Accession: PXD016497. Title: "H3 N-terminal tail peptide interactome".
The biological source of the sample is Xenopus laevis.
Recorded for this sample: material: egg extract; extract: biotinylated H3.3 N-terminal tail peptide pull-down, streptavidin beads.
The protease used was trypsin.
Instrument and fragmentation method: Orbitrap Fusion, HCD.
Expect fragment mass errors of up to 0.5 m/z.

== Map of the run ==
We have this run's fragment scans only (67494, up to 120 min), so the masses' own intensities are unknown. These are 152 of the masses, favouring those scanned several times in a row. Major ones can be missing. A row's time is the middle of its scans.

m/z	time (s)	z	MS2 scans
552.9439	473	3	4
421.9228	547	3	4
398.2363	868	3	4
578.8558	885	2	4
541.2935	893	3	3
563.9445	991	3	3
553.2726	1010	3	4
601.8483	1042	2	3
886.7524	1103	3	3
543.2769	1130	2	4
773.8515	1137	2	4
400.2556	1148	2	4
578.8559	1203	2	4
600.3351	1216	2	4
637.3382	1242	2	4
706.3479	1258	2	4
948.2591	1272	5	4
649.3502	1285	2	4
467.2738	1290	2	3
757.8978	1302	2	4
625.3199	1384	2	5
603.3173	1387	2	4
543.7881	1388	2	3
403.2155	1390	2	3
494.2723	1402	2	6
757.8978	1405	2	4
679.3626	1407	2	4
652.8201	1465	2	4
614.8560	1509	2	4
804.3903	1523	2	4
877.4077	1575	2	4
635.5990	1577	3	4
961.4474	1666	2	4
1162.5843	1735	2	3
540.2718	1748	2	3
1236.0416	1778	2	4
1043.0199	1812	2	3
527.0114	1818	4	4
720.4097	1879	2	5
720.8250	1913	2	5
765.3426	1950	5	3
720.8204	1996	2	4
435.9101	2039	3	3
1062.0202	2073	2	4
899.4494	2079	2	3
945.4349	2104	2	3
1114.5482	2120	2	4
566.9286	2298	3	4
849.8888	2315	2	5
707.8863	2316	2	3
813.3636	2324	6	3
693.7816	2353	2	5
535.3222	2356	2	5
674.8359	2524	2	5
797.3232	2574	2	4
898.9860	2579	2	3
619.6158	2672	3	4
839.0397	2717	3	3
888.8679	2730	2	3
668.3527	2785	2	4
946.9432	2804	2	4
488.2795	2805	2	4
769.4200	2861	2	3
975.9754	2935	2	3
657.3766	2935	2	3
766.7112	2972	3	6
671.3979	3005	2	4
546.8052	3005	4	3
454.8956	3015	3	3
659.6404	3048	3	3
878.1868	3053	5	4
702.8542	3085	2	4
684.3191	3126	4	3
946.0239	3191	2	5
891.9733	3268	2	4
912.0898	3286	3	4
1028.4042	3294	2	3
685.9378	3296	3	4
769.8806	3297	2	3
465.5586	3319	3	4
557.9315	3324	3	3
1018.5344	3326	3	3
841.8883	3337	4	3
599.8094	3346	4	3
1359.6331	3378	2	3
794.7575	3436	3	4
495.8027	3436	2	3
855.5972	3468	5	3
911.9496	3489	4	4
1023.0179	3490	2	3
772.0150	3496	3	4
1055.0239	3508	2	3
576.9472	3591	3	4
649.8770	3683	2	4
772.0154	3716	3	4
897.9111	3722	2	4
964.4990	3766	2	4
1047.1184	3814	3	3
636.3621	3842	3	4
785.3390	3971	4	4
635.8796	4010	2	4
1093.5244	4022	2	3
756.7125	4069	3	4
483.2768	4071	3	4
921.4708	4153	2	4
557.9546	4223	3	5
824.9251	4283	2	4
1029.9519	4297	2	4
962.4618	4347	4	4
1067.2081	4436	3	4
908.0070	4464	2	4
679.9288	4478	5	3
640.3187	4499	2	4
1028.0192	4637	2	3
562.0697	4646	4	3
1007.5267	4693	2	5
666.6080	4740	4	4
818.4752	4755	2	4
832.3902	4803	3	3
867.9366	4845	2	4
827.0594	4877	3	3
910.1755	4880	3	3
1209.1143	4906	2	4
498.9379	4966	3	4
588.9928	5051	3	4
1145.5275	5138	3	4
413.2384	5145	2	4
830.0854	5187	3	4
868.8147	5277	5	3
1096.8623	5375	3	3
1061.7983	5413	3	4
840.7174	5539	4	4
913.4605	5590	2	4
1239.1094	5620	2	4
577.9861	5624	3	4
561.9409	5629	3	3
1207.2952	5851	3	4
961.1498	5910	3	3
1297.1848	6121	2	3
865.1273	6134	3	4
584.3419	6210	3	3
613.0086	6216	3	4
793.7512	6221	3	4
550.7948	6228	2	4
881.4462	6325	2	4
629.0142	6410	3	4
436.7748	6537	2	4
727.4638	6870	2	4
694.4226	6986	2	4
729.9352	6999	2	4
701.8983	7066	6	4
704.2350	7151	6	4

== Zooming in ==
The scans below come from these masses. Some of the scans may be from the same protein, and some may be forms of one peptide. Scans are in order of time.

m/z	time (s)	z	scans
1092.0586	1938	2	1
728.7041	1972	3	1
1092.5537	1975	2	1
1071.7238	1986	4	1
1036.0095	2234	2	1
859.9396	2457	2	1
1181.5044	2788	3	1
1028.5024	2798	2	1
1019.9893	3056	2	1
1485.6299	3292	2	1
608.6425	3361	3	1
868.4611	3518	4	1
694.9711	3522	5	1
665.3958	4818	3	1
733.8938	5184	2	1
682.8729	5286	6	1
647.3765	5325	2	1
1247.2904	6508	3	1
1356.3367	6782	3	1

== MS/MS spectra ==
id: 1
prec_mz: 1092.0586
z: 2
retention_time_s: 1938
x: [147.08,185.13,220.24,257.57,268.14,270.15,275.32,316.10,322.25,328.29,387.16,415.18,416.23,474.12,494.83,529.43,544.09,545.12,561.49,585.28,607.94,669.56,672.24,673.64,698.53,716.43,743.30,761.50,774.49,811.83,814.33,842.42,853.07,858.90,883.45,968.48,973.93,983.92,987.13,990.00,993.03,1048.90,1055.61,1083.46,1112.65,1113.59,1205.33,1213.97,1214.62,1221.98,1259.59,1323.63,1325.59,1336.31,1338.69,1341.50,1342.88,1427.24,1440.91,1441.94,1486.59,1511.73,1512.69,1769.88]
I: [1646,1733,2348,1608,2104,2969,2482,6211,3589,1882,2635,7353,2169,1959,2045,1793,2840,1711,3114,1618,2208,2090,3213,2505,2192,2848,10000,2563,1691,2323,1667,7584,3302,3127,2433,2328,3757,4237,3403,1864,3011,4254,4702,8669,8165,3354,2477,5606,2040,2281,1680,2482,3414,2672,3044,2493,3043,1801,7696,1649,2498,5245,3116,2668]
Putative peptide: SPMVEQAVQTGPLENQAQKK, probability 99%
Protein: Protein LSM14 homolog B-A (lsm14b-a, Q68FI1) (or a close relative)
What each peak is:
147.08  y1+
275.32  y2+
716.43  y6+
1055.61  y9+
1112.65  y10+
1440.91  y13+
1511.73  y14+
1048.90  y19++
185.13  b2+
316.10  b3+
415.18  b4+
672.24  b6+
743.30  b7+
842.42  b8+
1338.69  b13+
585.28  y5-NH3+
1323.63  y12-H2O+
387.16  a4+
814.33  a8+
1083.46  precursor-H2O++
416.23  b4+ M+1
1113.59  y10+ M+1
1441.94  y13+ M+1
1512.69  y14+ M+1

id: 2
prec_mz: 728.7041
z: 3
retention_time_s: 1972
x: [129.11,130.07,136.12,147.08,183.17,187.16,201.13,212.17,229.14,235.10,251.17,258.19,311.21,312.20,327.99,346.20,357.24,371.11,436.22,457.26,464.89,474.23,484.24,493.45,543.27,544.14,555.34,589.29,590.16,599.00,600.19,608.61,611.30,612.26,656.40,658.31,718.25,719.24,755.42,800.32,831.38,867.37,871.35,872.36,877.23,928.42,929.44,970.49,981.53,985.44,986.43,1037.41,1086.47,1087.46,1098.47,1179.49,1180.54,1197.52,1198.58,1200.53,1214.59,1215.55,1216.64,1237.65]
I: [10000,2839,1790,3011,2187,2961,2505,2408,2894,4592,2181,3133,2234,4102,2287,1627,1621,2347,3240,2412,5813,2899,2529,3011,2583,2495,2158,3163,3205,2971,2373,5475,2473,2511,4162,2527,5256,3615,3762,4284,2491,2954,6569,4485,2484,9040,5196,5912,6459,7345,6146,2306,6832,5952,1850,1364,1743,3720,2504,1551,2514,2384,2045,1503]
Putative peptide: KSPMVEQAVQTGPLEN[+0.9840]QAQK, probability 95%
Protein: Protein LSM14 homolog B-A (lsm14b-a, Q68FI1) (or a close relative)
What each peak is:
147.08  y1+
346.20  y3+
474.23  y4+
589.29  y5+
718.25  y6+
831.38  y7+
928.42  y8+
464.89  y8++
985.44  y9+
1086.47  y10+
1214.59  y11+
543.27  b5+
800.32  b7+
871.35  b8+
436.22  b8++
970.49  b9+
1098.47  b10+
129.11  y1-H2O+
457.26  y4-NH3+
872.36  b8+ M+1
929.44  y8+ M+1
1087.46  y10+ M+1
1215.55  y11+ M+1

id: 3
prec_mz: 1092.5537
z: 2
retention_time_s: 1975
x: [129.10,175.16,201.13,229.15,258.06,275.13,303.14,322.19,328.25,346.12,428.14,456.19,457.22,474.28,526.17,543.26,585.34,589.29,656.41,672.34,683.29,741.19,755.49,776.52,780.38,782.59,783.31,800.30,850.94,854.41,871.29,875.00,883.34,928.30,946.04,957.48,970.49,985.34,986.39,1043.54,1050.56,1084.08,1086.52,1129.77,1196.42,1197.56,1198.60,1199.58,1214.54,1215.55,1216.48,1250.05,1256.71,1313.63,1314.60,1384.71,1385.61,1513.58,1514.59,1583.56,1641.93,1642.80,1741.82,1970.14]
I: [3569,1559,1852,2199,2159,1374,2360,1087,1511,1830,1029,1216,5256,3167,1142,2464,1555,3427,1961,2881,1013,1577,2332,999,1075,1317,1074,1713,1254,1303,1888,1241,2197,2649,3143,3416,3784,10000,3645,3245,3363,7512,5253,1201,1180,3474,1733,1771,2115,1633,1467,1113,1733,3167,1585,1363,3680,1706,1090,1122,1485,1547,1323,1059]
The same neutral mass as scan 2, at another charge and at about the same time. The peaks in common include that scan's b7+, b9+, y3+, y4+, y5+, y9+, y10+ and y11+.
Putative peptide: KSPMVEQAVQTGPLEN[+0.9840]QAQK, probability 98%
Protein: Protein LSM14 homolog B-A (lsm14b-a, Q68FI1) (or a close relative)
What each peak is:
275.13  y2+
346.12  y3+
474.28  y4+
589.29  y5+
985.34  y9+
1086.52  y10+
1214.54  y11+
1313.63  y12+
1384.71  y13+
1641.93  y15+
543.26  b5+
672.34  b6+
800.30  b7+
970.49  b9+
1199.58  b11+
1256.71  b12+
129.10  y1-H2O+
258.06  y2-NH3+
328.25  y3-H2O+
456.19  y4-H2O+
457.22  y4-NH3+
1197.56  y11-NH3+
526.17  b5-NH3+
783.31  b7-NH3+
854.41  b8-NH3+
871.29  b8+ or y16++
986.39  y9+ M+1
1198.60  y11-NH3+ M+1
1215.55  y11+ M+1
1314.60  y12+ M+1
1642.80  y15+ M+1

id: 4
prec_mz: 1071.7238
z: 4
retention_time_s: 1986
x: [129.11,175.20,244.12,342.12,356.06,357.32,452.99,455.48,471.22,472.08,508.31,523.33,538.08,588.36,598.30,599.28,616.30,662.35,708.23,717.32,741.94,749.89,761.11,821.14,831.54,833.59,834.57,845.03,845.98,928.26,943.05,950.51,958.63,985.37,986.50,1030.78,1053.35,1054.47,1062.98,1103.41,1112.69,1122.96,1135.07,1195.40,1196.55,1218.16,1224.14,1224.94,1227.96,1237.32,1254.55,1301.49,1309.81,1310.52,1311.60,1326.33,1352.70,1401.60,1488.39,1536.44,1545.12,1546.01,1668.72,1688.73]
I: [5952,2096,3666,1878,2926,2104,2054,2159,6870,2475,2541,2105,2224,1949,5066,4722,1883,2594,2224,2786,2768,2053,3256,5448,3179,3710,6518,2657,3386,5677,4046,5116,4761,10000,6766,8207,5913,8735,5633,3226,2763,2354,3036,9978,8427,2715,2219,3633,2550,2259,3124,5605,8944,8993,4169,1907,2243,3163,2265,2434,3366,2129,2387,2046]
Putative peptide: EEKPEKEGEEKTDSGVETQNSDGNPEEDPLGPNTYYDR as its M+1 isotope, probability 85%
Protein: Protein LSM14 homolog B-A (lsm14b-a, Q68FI1)
What each peak is:
175.20  y1+
452.99  y3+
616.30  y4+
717.32  y5+
831.54  y6+
928.26  y7+
985.37  y8+
1195.40  y10+
1310.52  y11+
708.23  b12++
1122.96  b20++
1224.14  b22++
1309.81  b24++
1545.12  b28++
986.50  y8+ M+1
1196.55  y10+ M+1
1311.60  y11+ M+1

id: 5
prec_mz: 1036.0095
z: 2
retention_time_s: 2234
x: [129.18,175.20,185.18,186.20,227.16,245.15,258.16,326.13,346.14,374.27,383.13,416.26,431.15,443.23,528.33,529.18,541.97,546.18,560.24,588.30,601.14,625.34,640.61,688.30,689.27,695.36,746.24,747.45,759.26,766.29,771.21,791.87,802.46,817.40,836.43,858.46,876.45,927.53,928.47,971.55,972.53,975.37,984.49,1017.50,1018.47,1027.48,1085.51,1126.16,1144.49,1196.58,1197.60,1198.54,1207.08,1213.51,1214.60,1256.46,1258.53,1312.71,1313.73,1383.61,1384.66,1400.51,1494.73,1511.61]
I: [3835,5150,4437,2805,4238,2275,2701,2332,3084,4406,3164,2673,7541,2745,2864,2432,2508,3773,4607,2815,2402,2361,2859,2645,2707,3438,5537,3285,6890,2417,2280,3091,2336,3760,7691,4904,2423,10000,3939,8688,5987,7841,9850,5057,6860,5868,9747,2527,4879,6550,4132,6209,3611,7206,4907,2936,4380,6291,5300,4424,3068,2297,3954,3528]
Putative peptide: SPM[+15.9949]VEQAVQTGPLENQAQK, probability 99%
Protein: Protein LSM14 homolog B-A (lsm14b-a, Q68FI1) (or a close relative)
What each peak is:
346.14  y3+
588.30  y5+
927.53  y8+
984.49  y9+
1085.51  y10+
1213.51  y11+
1312.71  y12+
1383.61  y13+
1511.61  y14+
185.18  b2+
431.15  b4+
560.24  b5+
688.30  b6+
759.26  b7+
858.46  b8+
1144.49  b11+
258.16  y2-NH3+
928.47  y8+ M+1
1214.60  y11+ M+1
1313.73  y12+ M+1
1384.66  y13+ M+1

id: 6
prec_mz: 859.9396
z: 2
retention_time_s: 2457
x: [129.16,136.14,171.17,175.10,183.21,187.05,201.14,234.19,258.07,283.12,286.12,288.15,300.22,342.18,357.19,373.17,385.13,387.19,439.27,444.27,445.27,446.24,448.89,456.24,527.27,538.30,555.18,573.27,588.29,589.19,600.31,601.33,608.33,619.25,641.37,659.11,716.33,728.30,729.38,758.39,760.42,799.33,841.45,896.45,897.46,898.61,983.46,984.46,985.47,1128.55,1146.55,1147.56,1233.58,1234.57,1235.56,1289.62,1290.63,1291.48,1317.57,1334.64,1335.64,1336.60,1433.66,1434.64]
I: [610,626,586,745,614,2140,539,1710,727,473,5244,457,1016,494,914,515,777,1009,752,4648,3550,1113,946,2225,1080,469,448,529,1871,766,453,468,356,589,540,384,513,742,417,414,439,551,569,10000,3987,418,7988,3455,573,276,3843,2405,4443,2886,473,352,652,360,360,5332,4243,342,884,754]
Putative peptide: GEVVTSYSPASNAPIAR, probability 99%
Protein: a variant or close relative of Alpha-aminoadipic semialdehyde dehydrogenase (XELAEV_18007955mg, A0A974E241)
What each peak is:
175.10  y1+
456.24  y4+
527.27  y5+
641.37  y6+
728.30  y7+
799.33  y8+
896.45  y9+
448.89  y9++
983.46  y10+
1146.55  y11+
1233.58  y12+
1334.64  y13+
1433.66  y14+
187.05  b2+
286.12  b3+
385.13  b4+
573.27  b6+
342.18  y3-NH3+
439.27  y4-NH3+
1128.55  y11-H2O+
1317.57  y13-NH3+
555.18  b6-H2O+
258.07  a3+
357.19  a4+
136.14  immonium Y
729.38  y7+ M+1
897.46  y9+ M+1
984.46  y10+ M+1
1147.56  y11+ M+1
1234.57  y12+ M+1
1335.64  y13+ M+1
1434.64  y14+ M+1

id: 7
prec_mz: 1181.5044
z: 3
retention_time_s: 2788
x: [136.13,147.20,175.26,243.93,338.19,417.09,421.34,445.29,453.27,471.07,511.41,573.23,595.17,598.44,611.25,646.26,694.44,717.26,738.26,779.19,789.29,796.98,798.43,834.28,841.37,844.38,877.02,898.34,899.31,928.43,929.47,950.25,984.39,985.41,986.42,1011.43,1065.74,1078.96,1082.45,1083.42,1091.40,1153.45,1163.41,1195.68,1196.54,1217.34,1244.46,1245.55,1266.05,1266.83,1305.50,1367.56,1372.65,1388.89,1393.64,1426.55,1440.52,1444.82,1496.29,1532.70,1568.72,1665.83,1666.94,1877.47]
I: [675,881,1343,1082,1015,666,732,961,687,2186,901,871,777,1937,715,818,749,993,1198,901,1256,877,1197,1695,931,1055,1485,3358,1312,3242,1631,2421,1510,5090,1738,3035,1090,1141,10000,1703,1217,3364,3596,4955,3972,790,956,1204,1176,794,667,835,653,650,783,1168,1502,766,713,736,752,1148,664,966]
Putative peptide: EGEEKTDSGVETQNSDGNPEEDPLGPNTYYDR, probability 90%
Protein: Protein LSM14 homolog B-A (lsm14b-a, Q68FI1)
What each peak is:
175.26  y1+
453.27  y3+
717.26  y5+
928.43  y7+
985.41  y8+
1195.68  y10+
598.44  y10++
1568.72  y13+
1665.83  y14+
1305.50  y23++
445.29  b4+
573.23  b5+
789.29  b7+
1244.46  b12-H2O+
1245.55  b12-NH3+
1372.65  b13-H2O+
417.09  a4+
646.26  a6+
136.13  immonium Y
929.47  y7+ M+1
986.42  y8+ M+1
1196.54  y10+ M+1
1666.94  y14+ M+1

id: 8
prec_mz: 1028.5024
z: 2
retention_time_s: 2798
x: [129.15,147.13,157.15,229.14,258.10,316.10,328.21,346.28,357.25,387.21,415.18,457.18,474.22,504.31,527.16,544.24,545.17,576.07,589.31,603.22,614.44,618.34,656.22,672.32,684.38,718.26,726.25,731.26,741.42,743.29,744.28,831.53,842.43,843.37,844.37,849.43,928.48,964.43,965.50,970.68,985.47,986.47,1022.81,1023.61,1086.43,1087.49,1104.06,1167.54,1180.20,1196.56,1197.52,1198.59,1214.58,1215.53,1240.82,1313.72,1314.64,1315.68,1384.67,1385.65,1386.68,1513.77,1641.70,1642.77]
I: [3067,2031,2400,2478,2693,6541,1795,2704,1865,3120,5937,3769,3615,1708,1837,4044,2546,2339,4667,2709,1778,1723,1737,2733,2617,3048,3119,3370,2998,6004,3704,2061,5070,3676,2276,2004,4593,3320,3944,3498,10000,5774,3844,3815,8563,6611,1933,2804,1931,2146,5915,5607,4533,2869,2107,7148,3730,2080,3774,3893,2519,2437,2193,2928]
Relative to scan 2, this peptide measures about 128.10 Da lighter. Recurring here: that scan's y4+, y5+, y6+, y7+, y8+, y9+, y10+ and y11+. Shifted by that mass: scan 2's b5+ to 415.18 (b4+ here), b7+ to 672.32 (b6+ here), b8+ to 743.29 (b7+ here), b9+ to 842.43 (b8+ here).
Putative peptide: SPMVEQAVQTGPLEN[+0.9840]QAQK, probability 95% or SPMVEQAVQTGPLENQ[+0.9840]AQK, probability 5%
The doubt is over which residue is modified.
Protein: Protein LSM14 homolog B-A (lsm14b-a, Q68FI1) (or a close relative)
What each peak is (best match):
147.13  y1+
346.28  y3+
474.22  y4+
589.31  y5+
718.26  y6+
831.53  y7+
928.48  y8+
985.47  y9+
1086.43  y10+
1214.58  y11+
1313.72  y12+
1384.67  y13+
1641.70  y15+
316.10  b3+
415.18  b4+
544.24  b5+
672.32  b6+
743.29  b7+
842.43  b8+
129.15  y1-H2O+
258.10  y2-NH3+
328.21  y3-H2O+
457.18  y4-NH3+
1196.56  y11-H2O+
527.16  b5-NH3+
726.25  b7-NH3+
157.15  a2+
387.21  a4+
744.28  b7+ M+1
986.47  y9+ M+1
1087.49  y10+ M+1
1215.53  y11+ M+1
1314.64  y12+ M+1
1385.65  y13+ M+1

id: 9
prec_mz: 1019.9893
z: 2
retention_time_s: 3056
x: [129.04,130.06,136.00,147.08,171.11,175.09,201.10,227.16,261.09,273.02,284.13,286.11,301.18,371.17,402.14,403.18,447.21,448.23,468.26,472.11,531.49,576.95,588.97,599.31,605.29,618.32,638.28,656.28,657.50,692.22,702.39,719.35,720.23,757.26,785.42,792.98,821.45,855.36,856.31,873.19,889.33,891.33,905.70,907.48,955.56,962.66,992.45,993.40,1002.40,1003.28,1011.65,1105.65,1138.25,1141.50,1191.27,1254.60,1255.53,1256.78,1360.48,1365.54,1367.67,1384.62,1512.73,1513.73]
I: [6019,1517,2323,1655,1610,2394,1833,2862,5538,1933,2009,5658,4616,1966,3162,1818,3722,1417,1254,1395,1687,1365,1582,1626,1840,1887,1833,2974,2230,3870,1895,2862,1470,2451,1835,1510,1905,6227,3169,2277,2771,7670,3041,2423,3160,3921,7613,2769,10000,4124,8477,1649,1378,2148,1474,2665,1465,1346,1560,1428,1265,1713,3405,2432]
Putative peptide: DLGLKEENEGVYSGTWGGK, probability 99%
Protein: Alpha-aminoadipic semialdehyde dehydrogenase (XELAEV_18007955mg, A0A974E241)
What each peak is:
147.08  y1+
261.09  y3+
447.21  y4+
605.29  y6+
692.22  y7+
855.36  y8+
1254.60  y12+
1512.73  y14+
962.66  y18++
286.11  b3+
656.28  b6+
785.42  b7+
129.04  y1-H2O+
1365.54  y13-H2O+
638.28  b6-H2O+
201.10  a2+
371.17  a4+
757.26  y14++ or a7+
136.00  immonium Y
448.23  y4+ M+1
856.31  y8+ M+1
1255.53  y12+ M+1
1513.73  y14+ M+1

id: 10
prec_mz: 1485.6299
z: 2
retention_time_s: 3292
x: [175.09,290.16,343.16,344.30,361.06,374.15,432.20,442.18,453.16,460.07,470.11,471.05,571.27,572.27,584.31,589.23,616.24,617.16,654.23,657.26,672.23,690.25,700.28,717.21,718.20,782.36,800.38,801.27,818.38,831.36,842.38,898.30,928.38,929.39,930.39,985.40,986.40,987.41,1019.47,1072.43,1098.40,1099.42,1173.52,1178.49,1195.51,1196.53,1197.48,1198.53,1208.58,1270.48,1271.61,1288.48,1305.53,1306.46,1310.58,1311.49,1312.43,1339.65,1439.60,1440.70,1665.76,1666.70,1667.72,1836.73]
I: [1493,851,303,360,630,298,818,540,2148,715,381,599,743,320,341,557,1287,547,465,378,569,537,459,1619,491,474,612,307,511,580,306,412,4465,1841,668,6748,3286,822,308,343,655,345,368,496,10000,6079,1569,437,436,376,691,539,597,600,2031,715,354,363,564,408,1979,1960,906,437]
Relative to scan 7, this peptide measures about 572.25 Da lighter. Shared peaks include scan 7's y1+, y3+, y5+, y7+, y8+, y10+ and y14+.
Putative peptide: TDSGVETQNSDGNPEEDPLGPNTYYDR, probability 99%
Protein: Protein LSM14 homolog B-A (lsm14b-a, Q68FI1) (or a close relative)
What each peak is:
175.09  y1+
290.16  y2+
453.16  y3+
616.24  y4+
717.21  y5+
831.36  y6+
928.38  y7+
985.40  y8+
1098.40  y9+
1195.51  y10+
1310.58  y11+
1439.60  y12+
1665.76  y14+
1836.73  y16+
361.06  b4+
460.07  b5+
589.23  b6+
690.25  b7+
818.38  b8+
1019.47  b10+
1305.53  b13+
700.28  y5-NH3+
1178.49  y10-NH3+
343.16  b4-H2O+
442.18  b5-H2O+
571.27  b6-H2O+
672.23  b7-H2O+
800.38  b8-H2O+
1173.52  b12-H2O+
1288.48  b13-NH3+
432.20  a5+
572.27  b6-H2O+ M+1
617.16  y4+ M+1
718.20  y5+ M+1
929.39  y7+ M+1
986.40  y8+ M+1
1099.42  y9+ M+1
1196.53  y10+ M+1
1306.46  b13+ M+1
1311.49  y11+ M+1
1440.70  y12+ M+1
1666.70  y14+ M+1

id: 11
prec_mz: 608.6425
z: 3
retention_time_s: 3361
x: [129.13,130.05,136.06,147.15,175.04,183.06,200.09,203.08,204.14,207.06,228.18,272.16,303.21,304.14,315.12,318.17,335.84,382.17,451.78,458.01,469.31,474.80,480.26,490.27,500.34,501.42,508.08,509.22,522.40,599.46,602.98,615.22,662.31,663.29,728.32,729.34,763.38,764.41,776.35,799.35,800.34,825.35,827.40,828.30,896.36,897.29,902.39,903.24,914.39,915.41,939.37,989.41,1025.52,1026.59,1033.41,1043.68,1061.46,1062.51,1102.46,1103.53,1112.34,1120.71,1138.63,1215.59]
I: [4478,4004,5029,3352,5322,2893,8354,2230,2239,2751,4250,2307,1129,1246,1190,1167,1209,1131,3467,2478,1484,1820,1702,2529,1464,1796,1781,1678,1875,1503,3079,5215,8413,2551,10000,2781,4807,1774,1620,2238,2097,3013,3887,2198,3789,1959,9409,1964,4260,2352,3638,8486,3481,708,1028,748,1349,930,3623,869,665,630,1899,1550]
Putative peptide: DERVDLVSFTGSTNVGK, probability 99%
Protein: Alpha-aminoadipic semialdehyde dehydrogenase (XELAEV_18007955mg, A0A974E241)
What each peak is:
147.15  y1+
204.14  y2+
303.21  y3+
662.31  y7+
763.38  y8+
382.17  y8++
615.22  b5+
728.32  b6+
827.40  b7+
914.39  b8+
458.01  b8++
1061.46  b9+
129.13  y1-H2O+
490.27  y10-H2O++
896.36  b8-H2O+
1043.68  b9-H2O+
522.40  b9-H2O++
799.35  a7+
500.34  b4+ or y5-H2O+
602.98  precursor-H2O+++
663.29  y7+ M+1
729.34  b6+ M+1
764.41  y8+ M+1
828.30  b7+ M+1
897.29  b8-H2O+ M+1
915.41  b8+ M+1
1062.51  b9+ M+1

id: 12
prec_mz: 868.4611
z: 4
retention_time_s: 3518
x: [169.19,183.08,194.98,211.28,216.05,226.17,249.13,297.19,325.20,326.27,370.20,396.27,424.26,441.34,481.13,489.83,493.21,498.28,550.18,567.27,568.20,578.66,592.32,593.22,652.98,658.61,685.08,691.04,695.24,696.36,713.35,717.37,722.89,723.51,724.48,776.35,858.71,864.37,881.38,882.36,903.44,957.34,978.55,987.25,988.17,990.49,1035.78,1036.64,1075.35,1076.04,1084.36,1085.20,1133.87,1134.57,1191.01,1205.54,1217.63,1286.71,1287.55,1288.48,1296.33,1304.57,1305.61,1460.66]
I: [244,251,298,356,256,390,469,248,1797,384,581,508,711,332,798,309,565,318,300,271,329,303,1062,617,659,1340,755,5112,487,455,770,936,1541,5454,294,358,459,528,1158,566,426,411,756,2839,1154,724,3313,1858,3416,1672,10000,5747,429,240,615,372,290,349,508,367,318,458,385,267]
Putative peptide: QSGPQSQPAPLNVPPPAAPVLGTINDENRRPPR, probability 90%
Protein: Protein LSM14 homolog B-A (lsm14b-a, Q68FI1)
What each peak is:
987.25  y18++
658.61  y18+++
1035.78  y19++
691.04  y19+++
1084.36  y20++
723.51  y20+++
1133.87  y21++
216.05  b2+
370.20  b4+
498.28  b5+
713.35  b7+
881.38  b9+
978.55  b10+
1205.54  b12+
1304.57  b13+
1075.35  y20-H2O++
1076.04  y20-NH3++
717.37  y20-H2O+++
567.27  b6-H2O+
695.24  b7-H2O+
882.36  b9+ M+1
1305.61  b13+ M+1

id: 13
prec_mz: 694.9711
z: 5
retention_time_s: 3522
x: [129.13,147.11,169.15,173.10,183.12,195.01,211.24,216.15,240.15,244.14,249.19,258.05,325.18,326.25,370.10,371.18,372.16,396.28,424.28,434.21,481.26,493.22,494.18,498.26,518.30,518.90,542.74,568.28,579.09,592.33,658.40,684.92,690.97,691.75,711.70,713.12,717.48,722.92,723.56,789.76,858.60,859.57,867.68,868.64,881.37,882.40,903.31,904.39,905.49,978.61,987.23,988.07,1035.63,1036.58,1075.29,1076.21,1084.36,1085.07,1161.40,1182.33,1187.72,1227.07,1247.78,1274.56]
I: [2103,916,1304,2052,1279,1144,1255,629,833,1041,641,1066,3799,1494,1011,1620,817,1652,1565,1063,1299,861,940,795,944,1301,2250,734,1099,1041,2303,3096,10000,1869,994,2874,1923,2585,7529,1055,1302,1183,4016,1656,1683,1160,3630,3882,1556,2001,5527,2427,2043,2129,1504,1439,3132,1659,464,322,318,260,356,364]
Same neutral mass as scan 12, in a different charge state and at about the same time. Shared peaks include that scan's b5+, b9+, y18++, y18+++, y19++, y19+++, y20++ and y20+++.
Putative peptide: QSGPQSQPAPLNVPPPAAPVLGTINDENRRPPR, probability 90%
Protein: Protein LSM14 homolog B-A (lsm14b-a, Q68FI1)
What each peak is:
867.68  y15++
903.31  y16++
987.23  y18++
658.40  y18+++
1035.63  y19++
690.97  y19+++
1084.36  y20++
723.56  y20+++
216.15  b2+
370.10  b4+
498.26  b5+
881.37  b9+
1274.56  b26++
1075.29  y20-H2O++
481.26  b5-NH3+
568.28  b6-NH3+
1187.72  b12-H2O+
713.12  b7+ or y12++
882.40  b9+ M+1

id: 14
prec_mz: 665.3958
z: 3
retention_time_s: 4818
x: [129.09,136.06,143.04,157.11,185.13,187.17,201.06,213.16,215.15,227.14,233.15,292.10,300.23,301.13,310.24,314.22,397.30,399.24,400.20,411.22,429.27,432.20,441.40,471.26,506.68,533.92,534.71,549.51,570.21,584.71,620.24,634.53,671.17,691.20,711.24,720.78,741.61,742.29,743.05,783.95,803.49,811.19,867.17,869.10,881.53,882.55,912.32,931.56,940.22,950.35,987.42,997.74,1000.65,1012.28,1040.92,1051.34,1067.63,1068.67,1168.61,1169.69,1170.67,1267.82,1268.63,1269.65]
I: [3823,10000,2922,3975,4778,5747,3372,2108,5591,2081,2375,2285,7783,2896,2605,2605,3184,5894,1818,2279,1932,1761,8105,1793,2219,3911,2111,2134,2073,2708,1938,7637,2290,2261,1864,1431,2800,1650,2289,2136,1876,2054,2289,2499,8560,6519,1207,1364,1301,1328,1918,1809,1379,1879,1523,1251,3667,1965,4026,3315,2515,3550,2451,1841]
Putative peptide: AIDVITIVTGEPLTVKPAR as its M+1 isotope, probability 99%
Protein: TRAF3-interacting protein 1 (traf3ip1.L, A0A1L8EWR0)
What each peak is:
471.26  y4+
881.53  y8+
441.40  y8++
1067.63  y10+
1168.61  y11+
584.71  y11++
1267.82  y12+
634.53  y12++
691.20  y13++
741.61  y14++
185.13  b2+
300.23  b3+
399.24  b4+
157.11  a2+ or y1-H2O+
400.20  b4+ M+1
1068.67  y10+ M+1
1169.69  y11+ M+1
1268.63  y12+ M+1

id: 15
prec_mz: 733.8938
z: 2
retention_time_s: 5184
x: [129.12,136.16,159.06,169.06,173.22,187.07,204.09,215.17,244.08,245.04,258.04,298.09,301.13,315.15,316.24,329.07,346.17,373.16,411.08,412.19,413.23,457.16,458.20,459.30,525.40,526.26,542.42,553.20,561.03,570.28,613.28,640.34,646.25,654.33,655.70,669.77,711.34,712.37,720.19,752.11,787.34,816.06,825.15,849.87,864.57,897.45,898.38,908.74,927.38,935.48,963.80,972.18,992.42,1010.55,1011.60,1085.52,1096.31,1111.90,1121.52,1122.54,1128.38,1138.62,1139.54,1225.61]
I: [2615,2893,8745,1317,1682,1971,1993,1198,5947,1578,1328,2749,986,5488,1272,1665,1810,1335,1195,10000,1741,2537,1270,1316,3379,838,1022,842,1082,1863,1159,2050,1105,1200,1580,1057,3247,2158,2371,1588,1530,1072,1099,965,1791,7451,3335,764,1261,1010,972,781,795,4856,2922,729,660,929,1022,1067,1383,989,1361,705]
Putative peptide: AAWQIWADIPAPK, probability 99%
Protein: Alpha-aminoadipic semialdehyde dehydrogenase (XELAEV_18007955mg, A0A974E241)
What each peak is:
244.08  y2+
315.15  y3+
412.19  y4+
525.40  y5+
640.34  y6+
711.34  y7+
897.45  y8+
1010.55  y9+
1138.62  y10+
329.07  b3+
457.16  b4+
570.28  b5+
129.12  y1-H2O+
298.09  y3-NH3+
992.42  y9-H2O+
1121.52  y10-NH3+
553.20  b5-NH3+
301.13  a3+
159.06  immonium W
413.23  y4+ M+1
526.26  y5+ M+1
898.38  y8+ M+1
1011.60  y9+ M+1

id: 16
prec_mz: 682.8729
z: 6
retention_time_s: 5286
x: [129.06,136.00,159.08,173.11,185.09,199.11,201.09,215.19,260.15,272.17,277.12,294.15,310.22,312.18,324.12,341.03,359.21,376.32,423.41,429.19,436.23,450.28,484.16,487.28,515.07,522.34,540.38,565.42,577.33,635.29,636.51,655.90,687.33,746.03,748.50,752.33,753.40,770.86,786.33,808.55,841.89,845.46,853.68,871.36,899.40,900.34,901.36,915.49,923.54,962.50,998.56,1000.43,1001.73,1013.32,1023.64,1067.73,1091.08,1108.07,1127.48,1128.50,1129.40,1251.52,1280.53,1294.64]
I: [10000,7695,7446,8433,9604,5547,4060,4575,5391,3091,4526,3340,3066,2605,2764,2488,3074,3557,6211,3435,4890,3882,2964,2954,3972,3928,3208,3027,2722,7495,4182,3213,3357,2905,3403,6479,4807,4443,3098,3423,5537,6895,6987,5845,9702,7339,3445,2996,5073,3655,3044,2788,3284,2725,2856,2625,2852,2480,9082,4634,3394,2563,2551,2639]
Putative peptide: VIDRPGNFVEPTIMTGLAHDSAIVHKETFAPILYVIK, probability 90%
Protein: Alpha-aminoadipic semialdehyde dehydrogenase (XELAEV_18007955mg, A0A974E241)
What each peak is:
260.15  y2+
359.21  y3+
522.34  y4+
635.29  y5+
748.50  y6+
845.46  y7+
1091.08  y19++
841.89  y23+++
484.16  b4+
752.33  b7+
899.40  b8+
450.28  b8++
998.56  b9+
1127.48  b10+
129.06  y1-H2O+
185.09  a2+
136.00  immonium Y
1128.50  b10+ M+1

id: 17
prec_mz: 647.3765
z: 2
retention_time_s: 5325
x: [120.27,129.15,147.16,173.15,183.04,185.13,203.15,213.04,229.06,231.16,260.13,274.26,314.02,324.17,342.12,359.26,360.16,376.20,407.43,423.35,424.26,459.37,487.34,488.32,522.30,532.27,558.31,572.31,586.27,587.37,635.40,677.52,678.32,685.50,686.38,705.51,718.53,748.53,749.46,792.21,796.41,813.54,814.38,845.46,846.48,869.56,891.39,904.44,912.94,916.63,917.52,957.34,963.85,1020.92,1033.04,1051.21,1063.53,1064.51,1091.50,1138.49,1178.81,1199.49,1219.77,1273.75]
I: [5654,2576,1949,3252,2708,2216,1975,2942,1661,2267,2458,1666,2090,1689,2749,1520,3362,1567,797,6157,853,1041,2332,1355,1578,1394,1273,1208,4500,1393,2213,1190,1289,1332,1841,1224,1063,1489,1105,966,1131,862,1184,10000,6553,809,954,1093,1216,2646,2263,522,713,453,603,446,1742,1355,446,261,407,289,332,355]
Against scan 16, this peptide measures about 2798.46 Da lighter. The peaks in common include that scan's y2+, y3+, y4+, y5+, y6+ and y7+.
Putative peptide: ETFAPILYVIK, probability 99%
Protein: Alpha-aminoadipic semialdehyde dehydrogenase (XELAEV_18007955mg, A0A974E241)
What each peak is:
147.16  y1+
260.13  y2+
359.26  y3+
522.30  y4+
635.40  y5+
748.53  y6+
845.46  y7+
423.35  y7++
916.63  y8+
1063.53  y9+
532.27  y9++
231.16  b2+
129.15  y1-H2O+
213.04  b2-H2O+
360.16  b3-H2O+
203.15  a2+
120.27  immonium F
846.48  y7+ M+1
1064.51  y9+ M+1

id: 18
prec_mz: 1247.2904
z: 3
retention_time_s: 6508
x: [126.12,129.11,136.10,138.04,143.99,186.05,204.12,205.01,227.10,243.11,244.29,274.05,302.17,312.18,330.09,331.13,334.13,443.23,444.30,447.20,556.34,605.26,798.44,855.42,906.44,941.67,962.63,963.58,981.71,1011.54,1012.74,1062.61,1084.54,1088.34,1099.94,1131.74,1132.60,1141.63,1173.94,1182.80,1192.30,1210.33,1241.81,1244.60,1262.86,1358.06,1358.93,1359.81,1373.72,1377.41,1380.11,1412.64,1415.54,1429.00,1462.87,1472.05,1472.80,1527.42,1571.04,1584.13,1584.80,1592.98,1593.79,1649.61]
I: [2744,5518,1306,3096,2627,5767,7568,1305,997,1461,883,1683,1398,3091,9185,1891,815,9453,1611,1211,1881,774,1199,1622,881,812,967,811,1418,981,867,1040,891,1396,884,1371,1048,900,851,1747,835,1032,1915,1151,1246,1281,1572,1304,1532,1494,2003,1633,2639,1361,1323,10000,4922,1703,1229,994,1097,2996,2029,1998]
Compared with scan 9, this peptide measures about 1700.89 Da heavier. The peaks in common include scan 9's y4+, y6+, y8+ and y18++.
Putative peptide: [+42.0106]-SSLLINQPEYSWLKDLGLKEENEGVYSGTWGGK, probability 90%
Protein: Alpha-aminoadipic semialdehyde dehydrogenase (XELAEV_18007955mg, A0A974E241)
What each peak is:
204.12  y2+
447.20  y4+
605.26  y6+
855.42  y8+
1011.54  y10+
962.63  y18++
1358.93  y24++
1472.05  y26++
981.71  y26+++
1592.98  y28++
1649.61  y29++
1099.94  y29+++
330.09  b3+
443.23  b4+
556.34  b5+
798.44  b7+
129.11  y1-H2O+
186.05  y2-H2O+
243.11  y3-H2O+
1462.87  y26-H2O++
312.18  b3-H2O+
302.17  a3+
1131.74  y21-H2O++ or y30-H2O+++
136.10  immonium Y
444.30  b4+ M+1

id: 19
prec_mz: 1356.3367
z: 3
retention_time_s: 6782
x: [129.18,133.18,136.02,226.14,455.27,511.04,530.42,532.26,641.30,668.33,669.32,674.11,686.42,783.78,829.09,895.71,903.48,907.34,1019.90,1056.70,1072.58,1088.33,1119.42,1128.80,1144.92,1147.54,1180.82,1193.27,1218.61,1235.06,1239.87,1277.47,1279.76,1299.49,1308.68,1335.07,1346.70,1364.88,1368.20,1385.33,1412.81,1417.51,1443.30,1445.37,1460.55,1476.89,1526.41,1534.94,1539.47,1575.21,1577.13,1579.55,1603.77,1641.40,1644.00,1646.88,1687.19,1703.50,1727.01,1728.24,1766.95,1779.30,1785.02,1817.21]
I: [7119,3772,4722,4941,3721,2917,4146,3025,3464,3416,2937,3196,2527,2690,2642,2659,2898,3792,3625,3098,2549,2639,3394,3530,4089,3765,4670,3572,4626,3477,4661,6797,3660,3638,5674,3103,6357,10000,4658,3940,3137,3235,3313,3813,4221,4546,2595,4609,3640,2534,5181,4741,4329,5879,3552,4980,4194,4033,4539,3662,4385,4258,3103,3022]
Putative peptide: unidentified

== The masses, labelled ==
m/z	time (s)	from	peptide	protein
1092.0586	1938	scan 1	SPMVEQAVQTGPLENQAQKK	lsm14b-a (or a close relative)
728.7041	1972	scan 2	KSPMVEQAVQTGPLEN[+0.9840]QAQK	lsm14b-a (or a close relative)
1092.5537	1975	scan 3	KSPMVEQAVQTGPLEN[+0.9840]QAQK	lsm14b-a (or a close relative)
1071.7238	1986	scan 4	EEKPEKEGEEKTDSGVETQNSDGNPEEDPLGPNTYYDR as its M+1 isotope	lsm14b-a
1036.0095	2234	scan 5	SPM[+15.9949]VEQAVQTGPLENQAQK	lsm14b-a (or a close relative)
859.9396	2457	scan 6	GEVVTSYSPASNAPIAR	a variant or close relative of Alpha-aminoadipic semialdehyde dehydrogenase (A0A974E241)
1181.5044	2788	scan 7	EGEEKTDSGVETQNSDGNPEEDPLGPNTYYDR	lsm14b-a
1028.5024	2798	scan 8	SPMVEQAVQTGPLEN[+0.9840]QAQK (site uncertain)	lsm14b-a (or a close relative)
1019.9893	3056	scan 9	DLGLKEENEGVYSGTWGGK	Alpha-aminoadipic semialdehyde dehydrogenase (A0A974E241)
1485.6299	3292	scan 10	TDSGVETQNSDGNPEEDPLGPNTYYDR	lsm14b-a (or a close relative)
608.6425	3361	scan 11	DERVDLVSFTGSTNVGK	Alpha-aminoadipic semialdehyde dehydrogenase (A0A974E241)
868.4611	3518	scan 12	QSGPQSQPAPLNVPPPAAPVLGTINDENRRPPR	lsm14b-a
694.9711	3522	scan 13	QSGPQSQPAPLNVPPPAAPVLGTINDENRRPPR	lsm14b-a
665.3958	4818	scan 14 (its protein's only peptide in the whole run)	AIDVITIVTGEPLTVKPAR as its M+1 isotope	traf3ip1.L (rests on one peptide)
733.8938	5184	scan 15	AAWQIWADIPAPK	Alpha-aminoadipic semialdehyde dehydrogenase (A0A974E241)
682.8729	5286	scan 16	VIDRPGNFVEPTIMTGLAHDSAIVHKETFAPILYVIK	Alpha-aminoadipic semialdehyde dehydrogenase (A0A974E241)
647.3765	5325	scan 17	ETFAPILYVIK	Alpha-aminoadipic semialdehyde dehydrogenase (A0A974E241)
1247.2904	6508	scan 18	[+42.0106]-SSLLINQPEYSWLKDLGLKEENEGVYSGTWGGK	Alpha-aminoadipic semialdehyde dehydrogenase (A0A974E241)
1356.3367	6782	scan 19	unknown	-

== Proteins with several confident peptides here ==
- Scans 1, 2, 3, 4, 5, 7, 8, 10, 12 and 13: 7 peptides of Protein LSM14 homolog B-A (lsm14b-a, Q68FI1). These scans cover residues 190-210, 226-258 and 316-353 of its 422 residues. 4 of the peptides could also come from a close relative.
- Scans 6, 9, 11, 15, 16, 17 and 18: 7 peptides of Alpha-aminoadipic semialdehyde dehydrogenase (XELAEV_18007955mg, A0A974E241) or of its close relatives.